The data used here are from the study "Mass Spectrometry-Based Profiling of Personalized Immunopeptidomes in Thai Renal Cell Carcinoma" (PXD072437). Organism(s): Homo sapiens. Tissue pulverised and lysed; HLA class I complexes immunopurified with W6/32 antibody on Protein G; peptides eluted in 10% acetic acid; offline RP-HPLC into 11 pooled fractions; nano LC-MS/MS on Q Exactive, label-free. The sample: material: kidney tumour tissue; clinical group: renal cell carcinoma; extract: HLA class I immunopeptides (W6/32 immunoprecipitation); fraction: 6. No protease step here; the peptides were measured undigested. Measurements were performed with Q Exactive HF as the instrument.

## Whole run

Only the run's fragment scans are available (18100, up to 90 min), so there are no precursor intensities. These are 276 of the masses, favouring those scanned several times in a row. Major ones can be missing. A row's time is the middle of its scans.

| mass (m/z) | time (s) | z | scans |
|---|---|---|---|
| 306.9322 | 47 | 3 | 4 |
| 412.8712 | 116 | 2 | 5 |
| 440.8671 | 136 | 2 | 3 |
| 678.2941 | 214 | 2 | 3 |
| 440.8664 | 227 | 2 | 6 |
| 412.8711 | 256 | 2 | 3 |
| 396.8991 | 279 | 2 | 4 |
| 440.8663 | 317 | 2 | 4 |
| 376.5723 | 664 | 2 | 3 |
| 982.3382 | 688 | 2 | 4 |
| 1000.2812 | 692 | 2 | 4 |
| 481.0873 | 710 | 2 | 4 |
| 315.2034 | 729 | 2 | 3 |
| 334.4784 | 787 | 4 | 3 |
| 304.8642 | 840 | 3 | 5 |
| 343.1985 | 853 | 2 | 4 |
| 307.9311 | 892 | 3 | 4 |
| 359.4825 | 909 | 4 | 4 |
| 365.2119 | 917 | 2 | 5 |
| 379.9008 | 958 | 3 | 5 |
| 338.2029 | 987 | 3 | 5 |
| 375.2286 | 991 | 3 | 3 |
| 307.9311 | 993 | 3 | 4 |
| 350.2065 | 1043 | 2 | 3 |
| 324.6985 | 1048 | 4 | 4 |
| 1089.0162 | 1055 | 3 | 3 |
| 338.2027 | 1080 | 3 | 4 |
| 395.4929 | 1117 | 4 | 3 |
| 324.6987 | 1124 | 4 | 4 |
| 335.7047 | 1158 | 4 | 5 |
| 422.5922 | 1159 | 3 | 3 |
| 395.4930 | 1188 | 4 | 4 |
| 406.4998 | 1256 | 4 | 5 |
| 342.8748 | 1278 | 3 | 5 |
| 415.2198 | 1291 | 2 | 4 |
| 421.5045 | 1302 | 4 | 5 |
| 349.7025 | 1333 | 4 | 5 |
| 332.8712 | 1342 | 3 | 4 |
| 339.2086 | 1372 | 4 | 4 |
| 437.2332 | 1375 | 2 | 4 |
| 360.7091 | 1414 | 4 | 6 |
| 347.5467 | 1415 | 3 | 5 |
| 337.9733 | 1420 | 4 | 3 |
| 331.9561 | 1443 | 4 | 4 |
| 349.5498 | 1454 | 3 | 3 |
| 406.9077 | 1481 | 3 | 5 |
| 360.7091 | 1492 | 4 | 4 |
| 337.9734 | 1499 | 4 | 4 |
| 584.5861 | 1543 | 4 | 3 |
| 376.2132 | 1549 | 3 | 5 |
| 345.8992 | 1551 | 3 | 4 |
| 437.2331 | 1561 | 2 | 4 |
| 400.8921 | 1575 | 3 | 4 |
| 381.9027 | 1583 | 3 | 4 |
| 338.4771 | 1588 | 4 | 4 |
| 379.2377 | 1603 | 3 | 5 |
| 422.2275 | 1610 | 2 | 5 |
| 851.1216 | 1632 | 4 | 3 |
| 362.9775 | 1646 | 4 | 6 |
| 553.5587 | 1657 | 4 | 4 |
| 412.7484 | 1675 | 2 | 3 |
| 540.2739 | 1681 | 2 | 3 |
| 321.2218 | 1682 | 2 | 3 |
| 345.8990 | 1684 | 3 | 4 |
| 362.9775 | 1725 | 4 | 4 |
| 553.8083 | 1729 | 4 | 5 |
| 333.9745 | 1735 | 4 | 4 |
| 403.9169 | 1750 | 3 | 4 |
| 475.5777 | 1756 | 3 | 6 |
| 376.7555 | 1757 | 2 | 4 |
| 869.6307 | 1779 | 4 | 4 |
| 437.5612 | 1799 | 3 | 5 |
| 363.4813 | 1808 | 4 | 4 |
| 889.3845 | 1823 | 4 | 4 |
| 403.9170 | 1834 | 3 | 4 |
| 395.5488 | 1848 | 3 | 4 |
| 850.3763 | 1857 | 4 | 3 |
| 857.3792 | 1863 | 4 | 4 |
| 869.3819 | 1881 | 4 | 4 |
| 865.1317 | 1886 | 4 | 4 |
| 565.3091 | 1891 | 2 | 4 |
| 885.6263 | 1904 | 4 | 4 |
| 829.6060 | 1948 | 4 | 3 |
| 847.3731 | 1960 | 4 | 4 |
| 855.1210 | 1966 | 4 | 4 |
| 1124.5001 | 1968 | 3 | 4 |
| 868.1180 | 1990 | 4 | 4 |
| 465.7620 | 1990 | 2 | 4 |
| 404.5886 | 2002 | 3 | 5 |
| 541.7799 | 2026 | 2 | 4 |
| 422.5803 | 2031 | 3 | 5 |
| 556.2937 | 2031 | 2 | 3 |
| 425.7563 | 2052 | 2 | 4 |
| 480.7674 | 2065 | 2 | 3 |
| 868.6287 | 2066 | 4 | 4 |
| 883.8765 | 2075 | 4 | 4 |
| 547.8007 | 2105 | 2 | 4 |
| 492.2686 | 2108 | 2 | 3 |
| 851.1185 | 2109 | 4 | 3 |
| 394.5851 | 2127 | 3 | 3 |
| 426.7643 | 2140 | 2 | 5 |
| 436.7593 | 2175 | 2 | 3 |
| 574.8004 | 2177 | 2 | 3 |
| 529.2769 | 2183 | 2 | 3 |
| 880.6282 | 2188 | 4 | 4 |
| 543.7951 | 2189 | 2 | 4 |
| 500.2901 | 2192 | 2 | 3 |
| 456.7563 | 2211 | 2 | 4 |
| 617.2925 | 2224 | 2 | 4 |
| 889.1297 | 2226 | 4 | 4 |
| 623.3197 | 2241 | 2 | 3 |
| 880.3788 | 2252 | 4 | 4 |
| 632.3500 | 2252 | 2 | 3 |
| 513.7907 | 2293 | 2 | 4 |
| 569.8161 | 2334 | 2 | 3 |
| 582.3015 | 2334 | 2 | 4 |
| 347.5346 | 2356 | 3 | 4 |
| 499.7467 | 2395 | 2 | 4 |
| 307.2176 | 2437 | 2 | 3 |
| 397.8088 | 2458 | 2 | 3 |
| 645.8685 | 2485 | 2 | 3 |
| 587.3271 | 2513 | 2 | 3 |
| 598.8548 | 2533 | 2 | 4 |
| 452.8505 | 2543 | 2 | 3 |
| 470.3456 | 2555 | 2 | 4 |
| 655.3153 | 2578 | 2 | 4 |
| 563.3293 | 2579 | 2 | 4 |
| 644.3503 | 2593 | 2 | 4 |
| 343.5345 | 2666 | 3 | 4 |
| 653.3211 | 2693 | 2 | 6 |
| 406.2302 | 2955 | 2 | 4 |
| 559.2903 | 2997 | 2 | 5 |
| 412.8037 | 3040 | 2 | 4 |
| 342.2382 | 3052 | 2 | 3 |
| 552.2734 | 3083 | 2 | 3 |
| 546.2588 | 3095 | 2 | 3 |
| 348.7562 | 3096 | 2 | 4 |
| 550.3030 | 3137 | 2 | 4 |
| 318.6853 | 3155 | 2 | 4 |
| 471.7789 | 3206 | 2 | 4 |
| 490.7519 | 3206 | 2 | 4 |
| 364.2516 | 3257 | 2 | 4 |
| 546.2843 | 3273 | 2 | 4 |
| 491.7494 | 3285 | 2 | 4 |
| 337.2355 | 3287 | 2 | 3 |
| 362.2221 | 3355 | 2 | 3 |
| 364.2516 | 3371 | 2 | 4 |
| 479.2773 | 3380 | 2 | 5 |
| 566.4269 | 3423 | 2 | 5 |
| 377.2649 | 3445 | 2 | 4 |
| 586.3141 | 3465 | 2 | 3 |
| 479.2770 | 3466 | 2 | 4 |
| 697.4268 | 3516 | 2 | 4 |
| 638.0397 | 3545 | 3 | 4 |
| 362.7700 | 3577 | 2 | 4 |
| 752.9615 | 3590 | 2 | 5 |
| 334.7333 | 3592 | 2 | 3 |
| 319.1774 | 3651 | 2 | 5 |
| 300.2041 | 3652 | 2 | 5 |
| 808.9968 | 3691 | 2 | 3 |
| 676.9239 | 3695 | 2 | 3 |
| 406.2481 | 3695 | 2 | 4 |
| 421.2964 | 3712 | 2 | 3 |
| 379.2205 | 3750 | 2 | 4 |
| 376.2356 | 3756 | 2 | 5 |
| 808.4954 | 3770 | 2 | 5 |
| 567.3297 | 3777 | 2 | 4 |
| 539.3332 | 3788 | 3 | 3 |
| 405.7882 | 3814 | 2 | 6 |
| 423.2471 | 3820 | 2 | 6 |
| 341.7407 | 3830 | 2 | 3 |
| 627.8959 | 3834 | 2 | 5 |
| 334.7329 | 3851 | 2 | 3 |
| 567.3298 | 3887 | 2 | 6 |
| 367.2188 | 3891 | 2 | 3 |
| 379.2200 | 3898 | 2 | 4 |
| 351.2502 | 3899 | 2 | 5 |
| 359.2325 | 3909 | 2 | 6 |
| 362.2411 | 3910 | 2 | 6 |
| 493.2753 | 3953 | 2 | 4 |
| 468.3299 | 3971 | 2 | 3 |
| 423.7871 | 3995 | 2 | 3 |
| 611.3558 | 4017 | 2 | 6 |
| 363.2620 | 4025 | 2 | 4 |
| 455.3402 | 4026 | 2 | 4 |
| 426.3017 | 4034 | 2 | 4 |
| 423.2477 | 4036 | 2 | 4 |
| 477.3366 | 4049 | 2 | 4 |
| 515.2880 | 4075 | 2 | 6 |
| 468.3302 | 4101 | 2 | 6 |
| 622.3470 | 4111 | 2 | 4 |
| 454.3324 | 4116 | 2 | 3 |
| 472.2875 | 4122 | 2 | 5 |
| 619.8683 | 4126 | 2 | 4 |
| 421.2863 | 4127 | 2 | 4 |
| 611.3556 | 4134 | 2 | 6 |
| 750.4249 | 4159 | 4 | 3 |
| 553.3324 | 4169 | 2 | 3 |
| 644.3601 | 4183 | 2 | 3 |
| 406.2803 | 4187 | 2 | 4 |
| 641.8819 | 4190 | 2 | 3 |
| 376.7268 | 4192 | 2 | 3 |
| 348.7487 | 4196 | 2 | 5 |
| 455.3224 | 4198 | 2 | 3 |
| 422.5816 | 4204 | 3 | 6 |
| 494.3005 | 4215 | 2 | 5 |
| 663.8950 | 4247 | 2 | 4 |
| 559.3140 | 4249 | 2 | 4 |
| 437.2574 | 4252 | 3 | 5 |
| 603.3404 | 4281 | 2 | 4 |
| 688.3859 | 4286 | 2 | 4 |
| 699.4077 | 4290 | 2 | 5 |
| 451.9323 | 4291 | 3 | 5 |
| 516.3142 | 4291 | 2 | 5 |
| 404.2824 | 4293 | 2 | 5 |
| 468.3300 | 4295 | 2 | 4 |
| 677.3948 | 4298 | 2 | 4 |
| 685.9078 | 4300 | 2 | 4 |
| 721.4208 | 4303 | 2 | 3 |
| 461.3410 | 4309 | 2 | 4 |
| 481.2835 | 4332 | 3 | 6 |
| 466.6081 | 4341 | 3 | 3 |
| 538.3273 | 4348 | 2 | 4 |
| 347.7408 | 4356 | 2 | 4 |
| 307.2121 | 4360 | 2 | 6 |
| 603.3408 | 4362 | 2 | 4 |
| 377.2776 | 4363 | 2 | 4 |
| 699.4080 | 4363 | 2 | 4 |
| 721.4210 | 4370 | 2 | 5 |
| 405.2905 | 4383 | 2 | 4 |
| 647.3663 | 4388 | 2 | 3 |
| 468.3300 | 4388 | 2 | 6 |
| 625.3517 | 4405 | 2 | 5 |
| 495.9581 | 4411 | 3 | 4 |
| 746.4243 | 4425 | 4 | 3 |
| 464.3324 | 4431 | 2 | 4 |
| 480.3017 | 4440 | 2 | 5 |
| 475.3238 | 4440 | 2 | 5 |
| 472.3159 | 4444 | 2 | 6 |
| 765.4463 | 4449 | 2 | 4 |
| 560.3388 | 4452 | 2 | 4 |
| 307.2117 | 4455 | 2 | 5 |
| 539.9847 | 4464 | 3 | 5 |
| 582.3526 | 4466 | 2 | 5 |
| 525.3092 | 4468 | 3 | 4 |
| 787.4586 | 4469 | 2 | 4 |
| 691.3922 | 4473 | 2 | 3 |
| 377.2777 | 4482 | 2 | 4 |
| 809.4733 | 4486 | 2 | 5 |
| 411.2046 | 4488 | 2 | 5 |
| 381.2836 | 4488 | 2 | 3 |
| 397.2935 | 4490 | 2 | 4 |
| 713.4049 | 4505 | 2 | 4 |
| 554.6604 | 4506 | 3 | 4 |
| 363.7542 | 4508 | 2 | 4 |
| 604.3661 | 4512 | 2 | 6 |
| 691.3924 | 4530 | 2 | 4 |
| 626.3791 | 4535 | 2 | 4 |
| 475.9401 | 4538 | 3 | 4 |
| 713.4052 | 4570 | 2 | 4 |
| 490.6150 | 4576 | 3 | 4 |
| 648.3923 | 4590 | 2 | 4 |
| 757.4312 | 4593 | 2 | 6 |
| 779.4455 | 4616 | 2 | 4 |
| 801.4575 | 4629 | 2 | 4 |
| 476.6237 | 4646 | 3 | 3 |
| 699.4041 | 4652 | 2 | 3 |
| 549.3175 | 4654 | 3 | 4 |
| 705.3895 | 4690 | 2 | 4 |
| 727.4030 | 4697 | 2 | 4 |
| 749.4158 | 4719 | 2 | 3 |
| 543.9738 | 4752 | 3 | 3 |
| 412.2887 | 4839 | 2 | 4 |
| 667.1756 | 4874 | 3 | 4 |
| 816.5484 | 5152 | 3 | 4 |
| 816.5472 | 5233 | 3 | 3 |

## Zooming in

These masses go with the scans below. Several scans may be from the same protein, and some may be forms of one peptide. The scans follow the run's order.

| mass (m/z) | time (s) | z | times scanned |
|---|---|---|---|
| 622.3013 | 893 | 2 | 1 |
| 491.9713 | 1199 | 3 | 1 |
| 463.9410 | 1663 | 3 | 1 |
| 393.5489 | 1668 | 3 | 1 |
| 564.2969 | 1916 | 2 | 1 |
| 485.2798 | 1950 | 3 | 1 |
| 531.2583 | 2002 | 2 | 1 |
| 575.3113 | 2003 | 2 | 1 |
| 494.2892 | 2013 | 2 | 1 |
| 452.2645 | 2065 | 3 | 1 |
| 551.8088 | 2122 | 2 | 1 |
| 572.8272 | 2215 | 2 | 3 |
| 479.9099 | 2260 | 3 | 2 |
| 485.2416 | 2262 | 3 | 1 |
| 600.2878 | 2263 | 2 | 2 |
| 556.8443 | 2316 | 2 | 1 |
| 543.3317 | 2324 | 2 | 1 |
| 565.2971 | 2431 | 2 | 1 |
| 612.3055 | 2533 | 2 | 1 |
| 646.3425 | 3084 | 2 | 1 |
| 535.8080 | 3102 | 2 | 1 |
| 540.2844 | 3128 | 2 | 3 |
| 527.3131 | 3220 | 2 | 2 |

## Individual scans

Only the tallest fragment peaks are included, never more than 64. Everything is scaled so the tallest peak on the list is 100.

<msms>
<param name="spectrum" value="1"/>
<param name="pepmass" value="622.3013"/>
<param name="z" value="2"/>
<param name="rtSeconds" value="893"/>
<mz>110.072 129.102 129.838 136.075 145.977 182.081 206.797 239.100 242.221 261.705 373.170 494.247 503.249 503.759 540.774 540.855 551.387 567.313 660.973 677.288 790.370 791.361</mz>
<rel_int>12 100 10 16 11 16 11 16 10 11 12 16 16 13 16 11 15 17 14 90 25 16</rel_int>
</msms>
What each peak is: 182.08: y1 +Y; 567.31: y4 +KEK; 677.29: b6; 136.08: Y immonium
Peptide matches:
- KEM[Oxidation]NSAKEKY, low
Source protein: Tyrosine-protein kinase Fer (FER, P16591), if the peptide is right

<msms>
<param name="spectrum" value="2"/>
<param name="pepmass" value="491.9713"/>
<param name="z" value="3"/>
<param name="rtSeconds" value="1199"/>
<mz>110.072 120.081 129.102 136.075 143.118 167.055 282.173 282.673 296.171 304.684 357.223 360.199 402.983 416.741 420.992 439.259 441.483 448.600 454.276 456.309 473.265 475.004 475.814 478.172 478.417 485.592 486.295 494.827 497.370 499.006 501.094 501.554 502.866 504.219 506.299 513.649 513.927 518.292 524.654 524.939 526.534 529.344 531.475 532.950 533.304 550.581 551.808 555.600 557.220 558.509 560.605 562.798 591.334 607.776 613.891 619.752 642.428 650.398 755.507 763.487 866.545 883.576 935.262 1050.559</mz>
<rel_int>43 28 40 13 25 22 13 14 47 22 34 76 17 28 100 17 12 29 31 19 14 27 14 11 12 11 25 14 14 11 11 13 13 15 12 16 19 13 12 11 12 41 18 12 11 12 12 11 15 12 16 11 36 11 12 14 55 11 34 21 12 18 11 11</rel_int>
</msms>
What each peak is: 529.34: y4; 642.43: y5 +L; 755.51: y6 +L; 883.58: y7 +Q; 357.22: b3 +RSL; 454.28: b4 +P; 591.33: b5 +H; 296.17: b5^2; 360.20: b6^2 +Q; 416.74: b7^2 +L; 866.55: y7-NH3; 650.40: y11-H2O^2; 486.30: precursor-NH3^3; 110.07: H immonium
Peptide matches:
- RSLPHQLLLQRL, very high
Source protein: SH3 and multiple ankyrin repeat domains protein 3 (SHANK3, Q9BYB0)

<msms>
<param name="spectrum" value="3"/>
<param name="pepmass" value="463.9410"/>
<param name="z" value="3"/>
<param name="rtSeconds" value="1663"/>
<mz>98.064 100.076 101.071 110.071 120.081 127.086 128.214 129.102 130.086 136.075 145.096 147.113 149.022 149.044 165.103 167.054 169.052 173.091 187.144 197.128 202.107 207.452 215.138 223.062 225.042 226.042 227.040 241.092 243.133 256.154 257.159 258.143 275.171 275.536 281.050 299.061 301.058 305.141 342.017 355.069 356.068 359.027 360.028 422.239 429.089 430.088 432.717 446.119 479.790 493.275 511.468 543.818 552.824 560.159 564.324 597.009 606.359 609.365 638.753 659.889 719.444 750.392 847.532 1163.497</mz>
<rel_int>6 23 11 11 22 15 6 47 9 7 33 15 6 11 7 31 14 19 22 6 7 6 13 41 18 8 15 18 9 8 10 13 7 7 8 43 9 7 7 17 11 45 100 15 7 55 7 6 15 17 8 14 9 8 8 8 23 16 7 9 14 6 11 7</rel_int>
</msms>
What each peak is: 147.11: y1 +K; 275.17: y2 +Q; 422.24: y3 +F; 493.28: y4 +A; 606.36: y5 +L; 719.44: y6 +I; 847.53: y7 +K; 552.82: y9^2 +EQ; 609.37: y10^2 +L; 659.89: y11^2 +T; 173.09: b2 +AT; 129.10: y1-H2O; 130.09: y1-NH3; 257.16: y2-H2O; 258.14: y2-NH3; 479.79: y8-NH3^2; 543.82: y9-H2O^2; 145.10: a2; 101.07: Q immonium; 120.08: F immonium
Peptide matches:
- ATLEQKILAFQK, very high
Source protein: GAS2-like protein 3 (GAS2L3, Q86XJ1)

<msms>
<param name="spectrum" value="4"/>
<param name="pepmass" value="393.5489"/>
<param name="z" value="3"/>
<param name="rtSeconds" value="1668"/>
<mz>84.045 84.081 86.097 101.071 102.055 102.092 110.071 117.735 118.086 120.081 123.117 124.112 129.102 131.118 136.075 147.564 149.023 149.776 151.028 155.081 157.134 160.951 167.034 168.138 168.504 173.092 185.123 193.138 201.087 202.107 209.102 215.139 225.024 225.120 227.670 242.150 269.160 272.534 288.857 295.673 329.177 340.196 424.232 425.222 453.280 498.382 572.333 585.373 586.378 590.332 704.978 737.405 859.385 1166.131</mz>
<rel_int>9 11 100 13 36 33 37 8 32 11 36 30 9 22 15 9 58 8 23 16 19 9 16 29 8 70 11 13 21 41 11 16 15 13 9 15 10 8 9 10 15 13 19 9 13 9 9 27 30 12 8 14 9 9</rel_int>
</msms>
What each peak is: 269.16: y2 +HL; 340.20: y3 +A; 453.28: y4 +I; 590.33: y5 +H; 295.67: y5^2; 737.41: y6 +F; 201.09: b2 +AE; 173.09: a2; 84.05: E-H2O immonium; 86.10: L/I immonium; 101.07: Q immonium; 102.06: E immonium; 110.07: H immonium; 120.08: F immonium
Peptide matches:
- AEIQFHIAHL, very high
Source protein: Lysine-specific demethylase 6A (KDM6A, O15550) (or a close relative)

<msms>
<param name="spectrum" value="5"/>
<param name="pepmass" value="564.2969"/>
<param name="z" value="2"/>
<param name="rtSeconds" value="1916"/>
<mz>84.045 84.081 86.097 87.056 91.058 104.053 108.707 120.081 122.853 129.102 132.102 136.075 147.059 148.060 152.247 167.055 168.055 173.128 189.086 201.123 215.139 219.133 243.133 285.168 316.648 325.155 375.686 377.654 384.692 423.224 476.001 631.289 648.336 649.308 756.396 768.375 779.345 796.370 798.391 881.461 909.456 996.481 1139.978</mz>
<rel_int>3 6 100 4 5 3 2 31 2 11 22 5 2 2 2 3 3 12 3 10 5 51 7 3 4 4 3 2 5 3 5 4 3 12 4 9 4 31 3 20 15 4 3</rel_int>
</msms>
What each peak is: 132.10: y1 +L; 219.13: y2 +S; 285.17: b2 +QR; 649.31: b5 +YNS; 325.16: b5^2; 796.37: b6 +F; 909.46: b7 +I; 996.48: b8 +S; 201.12: y2-H2O; 631.29: b5-H2O; 779.35: b6-NH3; 768.38: a6; 881.46: a7; 84.05: Q-NH3 immonium; 86.10: L/I immonium; 87.06: N immonium; 120.08: F immonium; 136.08: Y immonium
Peptide matches:
- QRYNSFISL, very high
Source protein: cAMP-dependent protein kinase type I-beta regulatory subunit (PRKAR1B, P31321)

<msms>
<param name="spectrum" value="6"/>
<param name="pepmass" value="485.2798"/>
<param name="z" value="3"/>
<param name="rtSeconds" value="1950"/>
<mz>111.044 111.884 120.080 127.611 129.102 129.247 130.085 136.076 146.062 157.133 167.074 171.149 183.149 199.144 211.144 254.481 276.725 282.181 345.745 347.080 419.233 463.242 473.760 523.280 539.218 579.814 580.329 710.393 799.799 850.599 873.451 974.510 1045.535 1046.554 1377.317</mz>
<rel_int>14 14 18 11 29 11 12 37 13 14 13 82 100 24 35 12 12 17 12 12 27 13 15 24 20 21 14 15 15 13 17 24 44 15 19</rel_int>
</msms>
What each peak is: 710.39: y5; 873.45: y6 +Y; 974.51: y7 +T; 1045.54: y8 +A; 523.28: y8^2; 579.81: y9^2 +L; 199.14: b2 +VV; 129.10: y1-H2O; 130.09: y1-NH3; 171.15: a2; 136.08: Y immonium
Peptide matches:
- VVPLATYMRIYK, very high
Source protein: Large ribosomal subunit protein eL21 (RPL21, P46778)

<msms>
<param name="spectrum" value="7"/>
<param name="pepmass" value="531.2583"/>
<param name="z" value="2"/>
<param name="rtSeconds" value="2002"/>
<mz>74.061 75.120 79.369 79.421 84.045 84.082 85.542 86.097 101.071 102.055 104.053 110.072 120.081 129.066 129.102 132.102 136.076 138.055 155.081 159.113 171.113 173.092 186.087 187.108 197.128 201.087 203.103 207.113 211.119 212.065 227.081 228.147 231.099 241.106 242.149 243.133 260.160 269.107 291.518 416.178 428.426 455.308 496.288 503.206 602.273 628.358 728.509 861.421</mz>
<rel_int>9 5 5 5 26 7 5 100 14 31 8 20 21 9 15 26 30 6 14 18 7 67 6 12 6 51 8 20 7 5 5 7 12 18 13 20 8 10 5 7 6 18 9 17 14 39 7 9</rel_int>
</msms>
What each peak is: 132.10: y1 +L; 260.16: y2 +Q; 496.29: y4 +HV; 861.42: y7 +SFM; 201.09: b2 +AE; 242.15: y2-H2O; 243.13: y2-NH3; 173.09: a2; 269.11: int MH; 416.18: int FMH; 503.21: int SFMH; 84.05: E-H2O immonium; 86.10: L/I immonium; 101.07: Q immonium; 102.06: E immonium; 104.05: M immonium; 110.07: H immonium; 120.08: F immonium
Peptide matches:
- AESFMHVQL, very high
Source protein: Procollagen galactosyltransferase 1 (COLGALT1, Q8NBJ5)

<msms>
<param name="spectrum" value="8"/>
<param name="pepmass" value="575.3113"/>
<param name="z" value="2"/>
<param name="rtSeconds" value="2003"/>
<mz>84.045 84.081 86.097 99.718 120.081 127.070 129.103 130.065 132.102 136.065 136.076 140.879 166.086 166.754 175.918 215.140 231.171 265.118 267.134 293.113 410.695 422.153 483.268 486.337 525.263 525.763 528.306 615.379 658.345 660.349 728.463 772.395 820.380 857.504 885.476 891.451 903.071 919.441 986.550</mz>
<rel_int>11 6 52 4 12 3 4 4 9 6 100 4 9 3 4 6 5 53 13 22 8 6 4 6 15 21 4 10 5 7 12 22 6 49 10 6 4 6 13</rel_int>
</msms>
What each peak is: 132.10: y1 +L; 231.17: y2 +V; 486.34: y4 +RV; 615.38: y5 +E; 728.46: y6 +L; 857.50: y7 +E; 986.55: y8 +E; 293.11: b2 +YE; 422.15: b3 +E; 820.38: b6 +LER; 410.70: b6^2; 919.44: b7 +V; 265.12: a2; 891.45: a7; 84.05: E-H2O immonium; 86.10: L/I immonium; 136.08: Y immonium
Peptide matches:
- YEELERVVL, very high
Source protein: Potassium channel subfamily K member 3 (KCNK3, O14649)

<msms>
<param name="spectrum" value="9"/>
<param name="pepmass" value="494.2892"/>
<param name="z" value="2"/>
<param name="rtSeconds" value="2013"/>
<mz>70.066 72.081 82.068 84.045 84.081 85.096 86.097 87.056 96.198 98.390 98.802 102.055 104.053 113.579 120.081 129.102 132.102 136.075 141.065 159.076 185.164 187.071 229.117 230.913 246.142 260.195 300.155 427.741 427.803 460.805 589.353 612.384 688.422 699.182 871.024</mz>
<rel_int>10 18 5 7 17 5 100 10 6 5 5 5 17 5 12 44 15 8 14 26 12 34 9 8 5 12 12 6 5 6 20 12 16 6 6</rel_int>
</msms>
What each peak is: 132.10: y1 +L; 260.20: y2 +K; 589.35: y5 +ESL; 688.42: y6 +V; 187.07: b2 +GE; 300.16: b3 +L; 159.08: a2; 229.12: int VE; 72.08: V immonium; 84.05: E-H2O immonium; 84.08: K-NH3 immonium; 86.10: L/I immonium; 102.06: E immonium
Peptide matches:
- GELVESLKL, very high
Source protein: SNF-related serine/threonine-protein kinase (SNRK, Q9NRH2)

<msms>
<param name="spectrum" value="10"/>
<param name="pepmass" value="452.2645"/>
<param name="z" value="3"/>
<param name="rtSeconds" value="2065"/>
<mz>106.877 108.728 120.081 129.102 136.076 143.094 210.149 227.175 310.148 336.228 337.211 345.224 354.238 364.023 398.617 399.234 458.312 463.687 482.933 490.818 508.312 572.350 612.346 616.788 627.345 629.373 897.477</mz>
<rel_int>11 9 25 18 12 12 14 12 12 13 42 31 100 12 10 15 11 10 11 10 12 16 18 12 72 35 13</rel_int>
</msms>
What each peak is: 345.22: y3 +GRL; 458.31: y4 +I; 572.35: y5 +N; 629.37: y6 +G; 399.23: b3 +REL; 627.35: b5 +LD; 897.48: b8 +VGN; 612.35: b11^2 +IGR
Peptide matches:
- RELLDVGNIGRL, moderate
- KQAIEGVGNLRLG, very low
Source protein: 1-phosphatidylinositol 4,5-bisphosphate phosphodiesterase beta-1 (PLCB1, Q9NQ66), if the peptide is right

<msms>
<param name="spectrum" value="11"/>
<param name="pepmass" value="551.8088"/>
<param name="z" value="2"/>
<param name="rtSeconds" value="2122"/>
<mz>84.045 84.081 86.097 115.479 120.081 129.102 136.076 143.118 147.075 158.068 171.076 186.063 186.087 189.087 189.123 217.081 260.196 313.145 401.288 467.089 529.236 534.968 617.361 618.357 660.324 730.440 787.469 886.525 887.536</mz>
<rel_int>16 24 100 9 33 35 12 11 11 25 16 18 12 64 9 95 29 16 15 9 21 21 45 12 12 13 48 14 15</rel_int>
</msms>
What each peak is: 401.29: y3 +LRL; 617.36: y5 +SE; 730.44: y6 +I; 787.47: y7 +G; 886.53: y8 +V; 217.08: b2 +SE; 189.09: a2; 84.05: E-H2O immonium; 86.10: L/I immonium; 887.54: y8+i
Peptide matches:
- SEVGISELRL, very high
Source protein: Protein fuzzy homolog (FUZ, Q9BT04)

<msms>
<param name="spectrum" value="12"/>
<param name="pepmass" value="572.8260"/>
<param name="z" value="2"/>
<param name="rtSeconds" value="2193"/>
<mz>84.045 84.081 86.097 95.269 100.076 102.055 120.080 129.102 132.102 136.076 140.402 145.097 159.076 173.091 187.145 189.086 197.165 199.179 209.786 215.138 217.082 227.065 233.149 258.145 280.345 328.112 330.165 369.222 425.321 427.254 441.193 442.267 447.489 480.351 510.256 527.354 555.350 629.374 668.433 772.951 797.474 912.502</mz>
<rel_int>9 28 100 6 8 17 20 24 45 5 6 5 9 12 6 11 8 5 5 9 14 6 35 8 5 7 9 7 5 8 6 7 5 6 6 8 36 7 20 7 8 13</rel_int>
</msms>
What each peak is: 132.10: y1 +L; 233.15: y2 +T; 258.15: b2 +KE; 442.27: b4 +AL; 555.35: b5 +L; 668.43: b6 +I; 797.47: b7 +E; 912.50: b8 +D; 215.14: y2-H2O; 330.17: y3-H2O; 527.35: a5; 189.09: int DT-CO; 217.08: int DT; 427.25: int EALL; 84.05: E-H2O immonium; 84.08: K-NH3 immonium; 86.10: L/I immonium; 102.06: E immonium
Peptide matches:
- KEALLIEDTL, very high
Source protein: ATP-binding cassette sub-family C member 3 (ABCC3, O15438)

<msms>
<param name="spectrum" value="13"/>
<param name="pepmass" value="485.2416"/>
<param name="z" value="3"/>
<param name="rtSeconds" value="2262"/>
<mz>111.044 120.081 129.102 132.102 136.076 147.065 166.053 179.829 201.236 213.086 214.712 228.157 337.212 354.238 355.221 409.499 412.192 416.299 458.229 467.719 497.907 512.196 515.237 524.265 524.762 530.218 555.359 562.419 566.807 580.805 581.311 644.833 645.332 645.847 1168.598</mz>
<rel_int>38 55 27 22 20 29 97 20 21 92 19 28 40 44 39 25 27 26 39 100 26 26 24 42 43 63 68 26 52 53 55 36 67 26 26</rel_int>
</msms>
What each peak is: 166.05: y1 +M[Oxidation]; 530.22: b4; 467.72: b7^2 +FTR; 524.27: b8^2 +I; 580.81: b9^2 +L; 644.83: b10^2 +Q; 120.08: F immonium; 524.76: b8^2+i; 581.31: b9^2+i
Peptide matches:
- REEDFTRILQM[Oxidation], very high
Source protein: T-complex protein 1 subunit gamma (CCT3, P49368)

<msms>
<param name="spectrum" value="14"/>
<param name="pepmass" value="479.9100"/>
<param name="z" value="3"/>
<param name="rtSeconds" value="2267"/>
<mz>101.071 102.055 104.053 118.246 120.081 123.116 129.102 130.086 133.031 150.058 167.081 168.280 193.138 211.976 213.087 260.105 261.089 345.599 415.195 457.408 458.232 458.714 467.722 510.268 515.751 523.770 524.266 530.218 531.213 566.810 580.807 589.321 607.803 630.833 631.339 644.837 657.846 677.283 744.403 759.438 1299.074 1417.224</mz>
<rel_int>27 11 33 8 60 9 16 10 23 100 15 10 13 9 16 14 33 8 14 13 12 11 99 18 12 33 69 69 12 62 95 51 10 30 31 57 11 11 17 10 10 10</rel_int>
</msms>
Relative to scan 13, this peptide measures about 15.99 Da lighter. The peaks in common include that scan's b4, b7^2, b8^2, b9^2 and b10^2. Shifted by that mass: that scan's y1 to 150.06.
What each peak is: 150.06: y1 +M; 415.20: b3 +REE; 530.22: b4 +D; 677.28: b5 +F; 467.72: b7^2 +TR; 524.27: b8^2 +I; 580.81: b9^2 +L; 644.84: b10^2 +Q; 260.11: y2-H2O; 261.09: y2-NH3; 744.40: y6-NH3; 458.71: b7-H2O^2; 515.75: b8-NH3^2; 101.07: Q immonium; 102.06: E immonium; 104.05: M immonium; 120.08: F immonium
Peptide matches:
- REEDFTRILQM, very high
Source protein: T-complex protein 1 subunit gamma (CCT3, P49368)

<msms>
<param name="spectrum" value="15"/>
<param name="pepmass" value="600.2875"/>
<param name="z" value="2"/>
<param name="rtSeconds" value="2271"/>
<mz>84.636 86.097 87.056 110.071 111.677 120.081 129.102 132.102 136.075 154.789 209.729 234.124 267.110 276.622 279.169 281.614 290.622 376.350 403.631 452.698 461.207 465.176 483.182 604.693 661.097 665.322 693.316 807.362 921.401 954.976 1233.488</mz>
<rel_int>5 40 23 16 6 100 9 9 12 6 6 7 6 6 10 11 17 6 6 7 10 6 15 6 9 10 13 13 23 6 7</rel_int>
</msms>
What each peak is: 132.10: y1 +L; 279.17: y2 +F; 267.11: b2 +HE; 483.18: b4 +ES; 290.62: b5^2 +P; 693.32: b6 +L; 807.36: b7 +N; 921.40: b8 +N; 461.21: b8^2; 465.18: b4-H2O; 281.61: b5-H2O^2; 452.70: b8-NH3^2; 665.32: a6; 86.10: L/I immonium; 87.06: N immonium; 110.07: H immonium; 120.08: F immonium
Peptide matches:
- HEESPLNNFL, very high
Source protein: GDP-fucose protein O-fucosyltransferase 4 (FUT11, Q495W5)

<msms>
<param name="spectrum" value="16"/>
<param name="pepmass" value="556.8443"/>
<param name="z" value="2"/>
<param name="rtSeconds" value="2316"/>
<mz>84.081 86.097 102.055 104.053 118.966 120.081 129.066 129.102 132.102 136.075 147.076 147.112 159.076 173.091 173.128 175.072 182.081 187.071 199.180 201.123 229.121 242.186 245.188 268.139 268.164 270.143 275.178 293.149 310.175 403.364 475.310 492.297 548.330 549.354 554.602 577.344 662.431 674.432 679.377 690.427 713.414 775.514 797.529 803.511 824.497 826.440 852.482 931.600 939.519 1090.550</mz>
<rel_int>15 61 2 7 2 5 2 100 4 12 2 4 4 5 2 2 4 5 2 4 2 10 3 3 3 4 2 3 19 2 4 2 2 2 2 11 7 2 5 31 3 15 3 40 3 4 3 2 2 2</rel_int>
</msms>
What each peak is: 182.08: y1 +Y; 310.18: y2 +K; 268.14: b2 +[Gln->pyro-Glu]-QR; 577.34: b5 +VPI; 690.43: b6 +L; 803.51: b7 +L; 931.60: b8 +K; 293.15: y2-NH3; 662.43: a6; 775.51: a7; 548.33: precursor-NH3^2; 242.19: int LK; 84.08: K-NH3 immonium; 86.10: L/I immonium; 136.08: Y immonium
Peptide matches:
- [Gln->pyro-Glu]-QRVPILLKY, very high
Source protein: Eukaryotic translation initiation factor 4 gamma 3 (EIF4G3, O43432)

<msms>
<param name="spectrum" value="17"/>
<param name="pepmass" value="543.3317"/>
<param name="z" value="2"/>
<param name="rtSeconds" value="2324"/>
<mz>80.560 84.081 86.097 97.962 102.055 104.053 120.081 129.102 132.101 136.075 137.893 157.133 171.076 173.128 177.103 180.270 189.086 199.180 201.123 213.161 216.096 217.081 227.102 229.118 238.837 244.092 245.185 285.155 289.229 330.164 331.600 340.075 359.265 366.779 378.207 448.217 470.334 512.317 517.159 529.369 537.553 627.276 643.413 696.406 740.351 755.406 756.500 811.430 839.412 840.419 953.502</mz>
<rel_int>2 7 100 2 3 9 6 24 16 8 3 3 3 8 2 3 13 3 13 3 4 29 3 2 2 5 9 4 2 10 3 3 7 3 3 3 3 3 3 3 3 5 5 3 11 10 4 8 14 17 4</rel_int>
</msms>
What each peak is: 132.10: y1 +L; 359.27: y3 +KV; 529.37: y5 +GI; 643.41: y6 +N; 756.50: y7 +L; 217.08: b2 +SE; 330.16: b3 +I; 213.16: y2-H2O; 189.09: a2; 285.16: int LNG; 84.08: K-NH3 immonium; 86.10: L/I immonium; 102.06: E immonium
Peptide matches:
- SEILNGIKVL, very high
Source protein: ATP-binding cassette sub-family C member 3 (ABCC3, O15438)

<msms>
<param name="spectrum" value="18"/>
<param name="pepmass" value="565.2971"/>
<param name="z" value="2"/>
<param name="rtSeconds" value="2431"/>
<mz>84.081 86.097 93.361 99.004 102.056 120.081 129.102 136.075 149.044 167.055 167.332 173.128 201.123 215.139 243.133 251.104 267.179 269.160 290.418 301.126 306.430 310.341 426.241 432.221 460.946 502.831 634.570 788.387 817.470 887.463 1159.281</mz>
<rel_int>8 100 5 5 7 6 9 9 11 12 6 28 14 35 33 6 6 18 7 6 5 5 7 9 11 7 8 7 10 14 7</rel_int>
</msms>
What each peak is: 269.16: y2 +HL; 432.22: y3 +Y; 788.39: y6 +DQI; 887.46: y7 +V; 243.13: b2 +IE; 215.14: a2; 301.13: int YH; 86.10: L/I immonium; 102.06: E immonium; 136.08: Y immonium
Peptide matches:
- IEVDQIYHL, very high
Source protein: UDP-glucuronic acid decarboxylase 1 (UXS1, Q8NBZ7)

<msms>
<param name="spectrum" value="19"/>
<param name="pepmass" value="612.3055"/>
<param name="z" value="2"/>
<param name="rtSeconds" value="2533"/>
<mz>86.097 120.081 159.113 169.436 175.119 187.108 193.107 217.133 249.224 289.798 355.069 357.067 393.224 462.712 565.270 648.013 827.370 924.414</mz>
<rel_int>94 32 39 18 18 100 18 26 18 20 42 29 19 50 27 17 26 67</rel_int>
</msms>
What each peak is: 175.12: y1 +R; 393.22: y3 +FA; 565.27: y5 +GD; 827.37: y7 +FD; 924.41: y8 +P; 462.71: y8^2; 187.11: b2 +SV; 159.11: a2; 86.10: L/I immonium; 120.08: F immonium
Peptide matches:
- SVLPFDGDFAR, very high
Source protein: Max dimerization protein 4 (MXD4, Q14582)

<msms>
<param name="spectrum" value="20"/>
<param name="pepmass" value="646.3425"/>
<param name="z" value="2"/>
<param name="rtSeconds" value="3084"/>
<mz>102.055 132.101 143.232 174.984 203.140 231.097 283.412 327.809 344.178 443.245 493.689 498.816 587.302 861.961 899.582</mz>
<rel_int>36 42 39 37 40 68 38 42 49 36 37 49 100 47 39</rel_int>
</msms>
What each peak is: 132.10: y1 +L; 203.14: y2 +A; 587.30: y6; 231.10: b2 +TE; 344.18: b3 +I; 102.06: E immonium
Peptide matches:
- TEIYVVPGETAL, high
Source protein: Cytochrome c oxidase assembly protein COX11, mitochondrial (COX11, Q9Y6N1)

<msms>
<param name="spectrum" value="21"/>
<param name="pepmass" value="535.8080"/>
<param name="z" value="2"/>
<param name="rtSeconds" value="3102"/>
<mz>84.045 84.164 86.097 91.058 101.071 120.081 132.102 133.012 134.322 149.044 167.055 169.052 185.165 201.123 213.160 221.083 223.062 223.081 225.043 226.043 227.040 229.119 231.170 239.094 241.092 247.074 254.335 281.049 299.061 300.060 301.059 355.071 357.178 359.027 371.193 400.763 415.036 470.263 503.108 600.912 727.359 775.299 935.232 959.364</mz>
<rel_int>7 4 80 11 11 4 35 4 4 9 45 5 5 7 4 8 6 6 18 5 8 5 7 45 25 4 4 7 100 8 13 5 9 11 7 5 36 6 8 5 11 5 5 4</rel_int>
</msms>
What each peak is: 132.10: y1 +L; 231.17: y2 +V; 229.12: b2 +VE; 357.18: b3 +Q; 470.26: b4 +I; 727.36: b6 +QE; 213.16: y2-H2O; 201.12: a2; 371.19: int EQI; 84.05: E-H2O immonium; 86.10: L/I immonium; 101.07: Q immonium
Peptide matches:
- VEQIQELVL, very high
Source protein: BRCA2 and CDKN1A-interacting protein (BCCIP, Q9P287)

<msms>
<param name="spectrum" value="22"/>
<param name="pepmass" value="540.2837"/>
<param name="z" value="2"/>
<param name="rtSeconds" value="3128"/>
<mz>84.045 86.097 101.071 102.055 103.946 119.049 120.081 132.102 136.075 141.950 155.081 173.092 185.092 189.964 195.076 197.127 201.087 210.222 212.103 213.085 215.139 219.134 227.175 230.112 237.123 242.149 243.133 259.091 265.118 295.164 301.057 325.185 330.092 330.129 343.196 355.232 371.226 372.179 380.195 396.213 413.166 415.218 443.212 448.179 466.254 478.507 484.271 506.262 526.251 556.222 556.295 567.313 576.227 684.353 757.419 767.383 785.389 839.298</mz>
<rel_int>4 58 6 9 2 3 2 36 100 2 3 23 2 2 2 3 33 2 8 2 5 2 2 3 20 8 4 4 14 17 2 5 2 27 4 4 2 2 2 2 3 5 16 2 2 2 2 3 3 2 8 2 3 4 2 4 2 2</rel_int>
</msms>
What each peak is: 132.10: y1 +L; 295.16: y2 +Y; 396.21: y3 +T; 201.09: b2 +AE; 330.13: b3 +E; 443.21: b4 +I; 556.30: b5 +L; 684.35: b6 +Q; 506.26: y4-H2O; 173.09: a2; 415.22: a4; 212.10: int QT-H2O; 215.14: int EI-CO; 227.18: int IL; 230.11: int QT; 237.12: int TY-CO; 242.15: int LQ; 243.13: int EI; 259.09: int EE; 265.12: int TY; 325.19: int LQT-H2O; 343.20: int LQT; 355.23: int ILQ; 84.05: E-H2O immonium; 86.10: L/I immonium; 101.07: Q immonium; 102.06: E immonium; 136.08: Y immonium
Peptide matches:
- AEEILQTYL, very high
Source protein: Guanylate-binding protein 3 (GBP3, Q9H0R5) (or a close relative)

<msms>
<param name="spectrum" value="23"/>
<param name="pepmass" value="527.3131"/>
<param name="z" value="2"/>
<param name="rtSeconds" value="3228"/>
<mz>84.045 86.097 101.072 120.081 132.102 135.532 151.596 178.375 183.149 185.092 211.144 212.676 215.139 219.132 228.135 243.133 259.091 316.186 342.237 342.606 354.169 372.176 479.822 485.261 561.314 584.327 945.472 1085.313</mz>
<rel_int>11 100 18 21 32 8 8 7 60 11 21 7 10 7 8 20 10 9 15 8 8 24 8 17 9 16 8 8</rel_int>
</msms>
What each peak is: 132.10: y1 +I; 342.24: y3 +PI; 243.13: b2 +LE; 372.18: b3 +E; 485.26: b4 +I; 584.33: b5 +V; 354.17: b3-H2O; 215.14: a2; 183.15: int PI-CO; 211.14: int PI; 228.14: int VQ; 259.09: int EE; 84.05: E-H2O immonium; 86.10: L/I immonium; 101.07: Q immonium
Peptide matches:
- LEEIVQPII, very high
Source protein: Endoplasmic reticulum chaperone BiP (HSPA5, P11021)

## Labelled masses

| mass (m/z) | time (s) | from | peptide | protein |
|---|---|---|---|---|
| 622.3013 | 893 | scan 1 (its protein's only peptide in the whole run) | KEM[Oxidation]NSAKEKY (uncertain) | FER, if the peptide is right (rests on one peptide) |
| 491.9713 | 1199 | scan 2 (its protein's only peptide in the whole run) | RSLPHQLLLQRL | SHANK3 (rests on one peptide) |
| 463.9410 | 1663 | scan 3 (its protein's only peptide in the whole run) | ATLEQKILAFQK | GAS2L3 (rests on one peptide) |
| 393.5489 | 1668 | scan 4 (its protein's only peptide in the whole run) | AEIQFHIAHL | KDM6A (or a close relative) (rests on one peptide) |
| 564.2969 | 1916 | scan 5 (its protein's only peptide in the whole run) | QRYNSFISL | PRKAR1B (rests on one peptide) |
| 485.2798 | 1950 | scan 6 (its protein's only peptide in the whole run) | VVPLATYMRIYK | RPL21 (rests on one peptide) |
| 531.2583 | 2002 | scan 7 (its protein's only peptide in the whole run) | AESFMHVQL | COLGALT1 (rests on one peptide) |
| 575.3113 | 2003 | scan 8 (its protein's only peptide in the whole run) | YEELERVVL | KCNK3 (rests on one peptide) |
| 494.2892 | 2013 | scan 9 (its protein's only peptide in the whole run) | GELVESLKL | SNRK (rests on one peptide) |
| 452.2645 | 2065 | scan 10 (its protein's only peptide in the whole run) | RELLDVGNIGRL (uncertain) | PLCB1, if the peptide is right (rests on one peptide) |
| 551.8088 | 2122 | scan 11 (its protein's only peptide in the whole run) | SEVGISELRL | FUZ (rests on one peptide) |
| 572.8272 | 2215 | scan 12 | KEALLIEDTL | ABCC3 |
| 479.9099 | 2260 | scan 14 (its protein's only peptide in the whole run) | REEDFTRILQM | CCT3 (rests on one peptide) |
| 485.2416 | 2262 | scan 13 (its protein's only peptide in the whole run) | REEDFTRILQM[Oxidation] | CCT3 (rests on one peptide) |
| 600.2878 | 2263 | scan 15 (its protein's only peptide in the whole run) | HEESPLNNFL | FUT11 (rests on one peptide) |
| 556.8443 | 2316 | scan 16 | [Gln->pyro-Glu]-QRVPILLKY | EIF4G3 |
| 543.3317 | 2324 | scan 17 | SEILNGIKVL | ABCC3 |
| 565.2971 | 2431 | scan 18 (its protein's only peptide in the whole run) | IEVDQIYHL | UXS1 (rests on one peptide) |
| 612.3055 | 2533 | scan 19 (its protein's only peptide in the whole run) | SVLPFDGDFAR | MXD4 (rests on one peptide) |
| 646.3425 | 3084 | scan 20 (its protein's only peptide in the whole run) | TEIYVVPGETAL | COX11 (rests on one peptide) |
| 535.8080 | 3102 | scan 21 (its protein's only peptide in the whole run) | VEQIQELVL | BCCIP (rests on one peptide) |
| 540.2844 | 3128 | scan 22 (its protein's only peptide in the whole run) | AEEILQTYL | GBP3 (or a close relative) (rests on one peptide) |
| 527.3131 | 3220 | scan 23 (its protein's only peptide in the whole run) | LEEIVQPII | HSPA5 (rests on one peptide) |

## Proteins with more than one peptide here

- Scans 12 and 17: 2 peptides of ATP-binding cassette sub-family C member 3 (ABCC3, O15438). These scans cover residues 492-501 and 874-883 of its 1527 residues.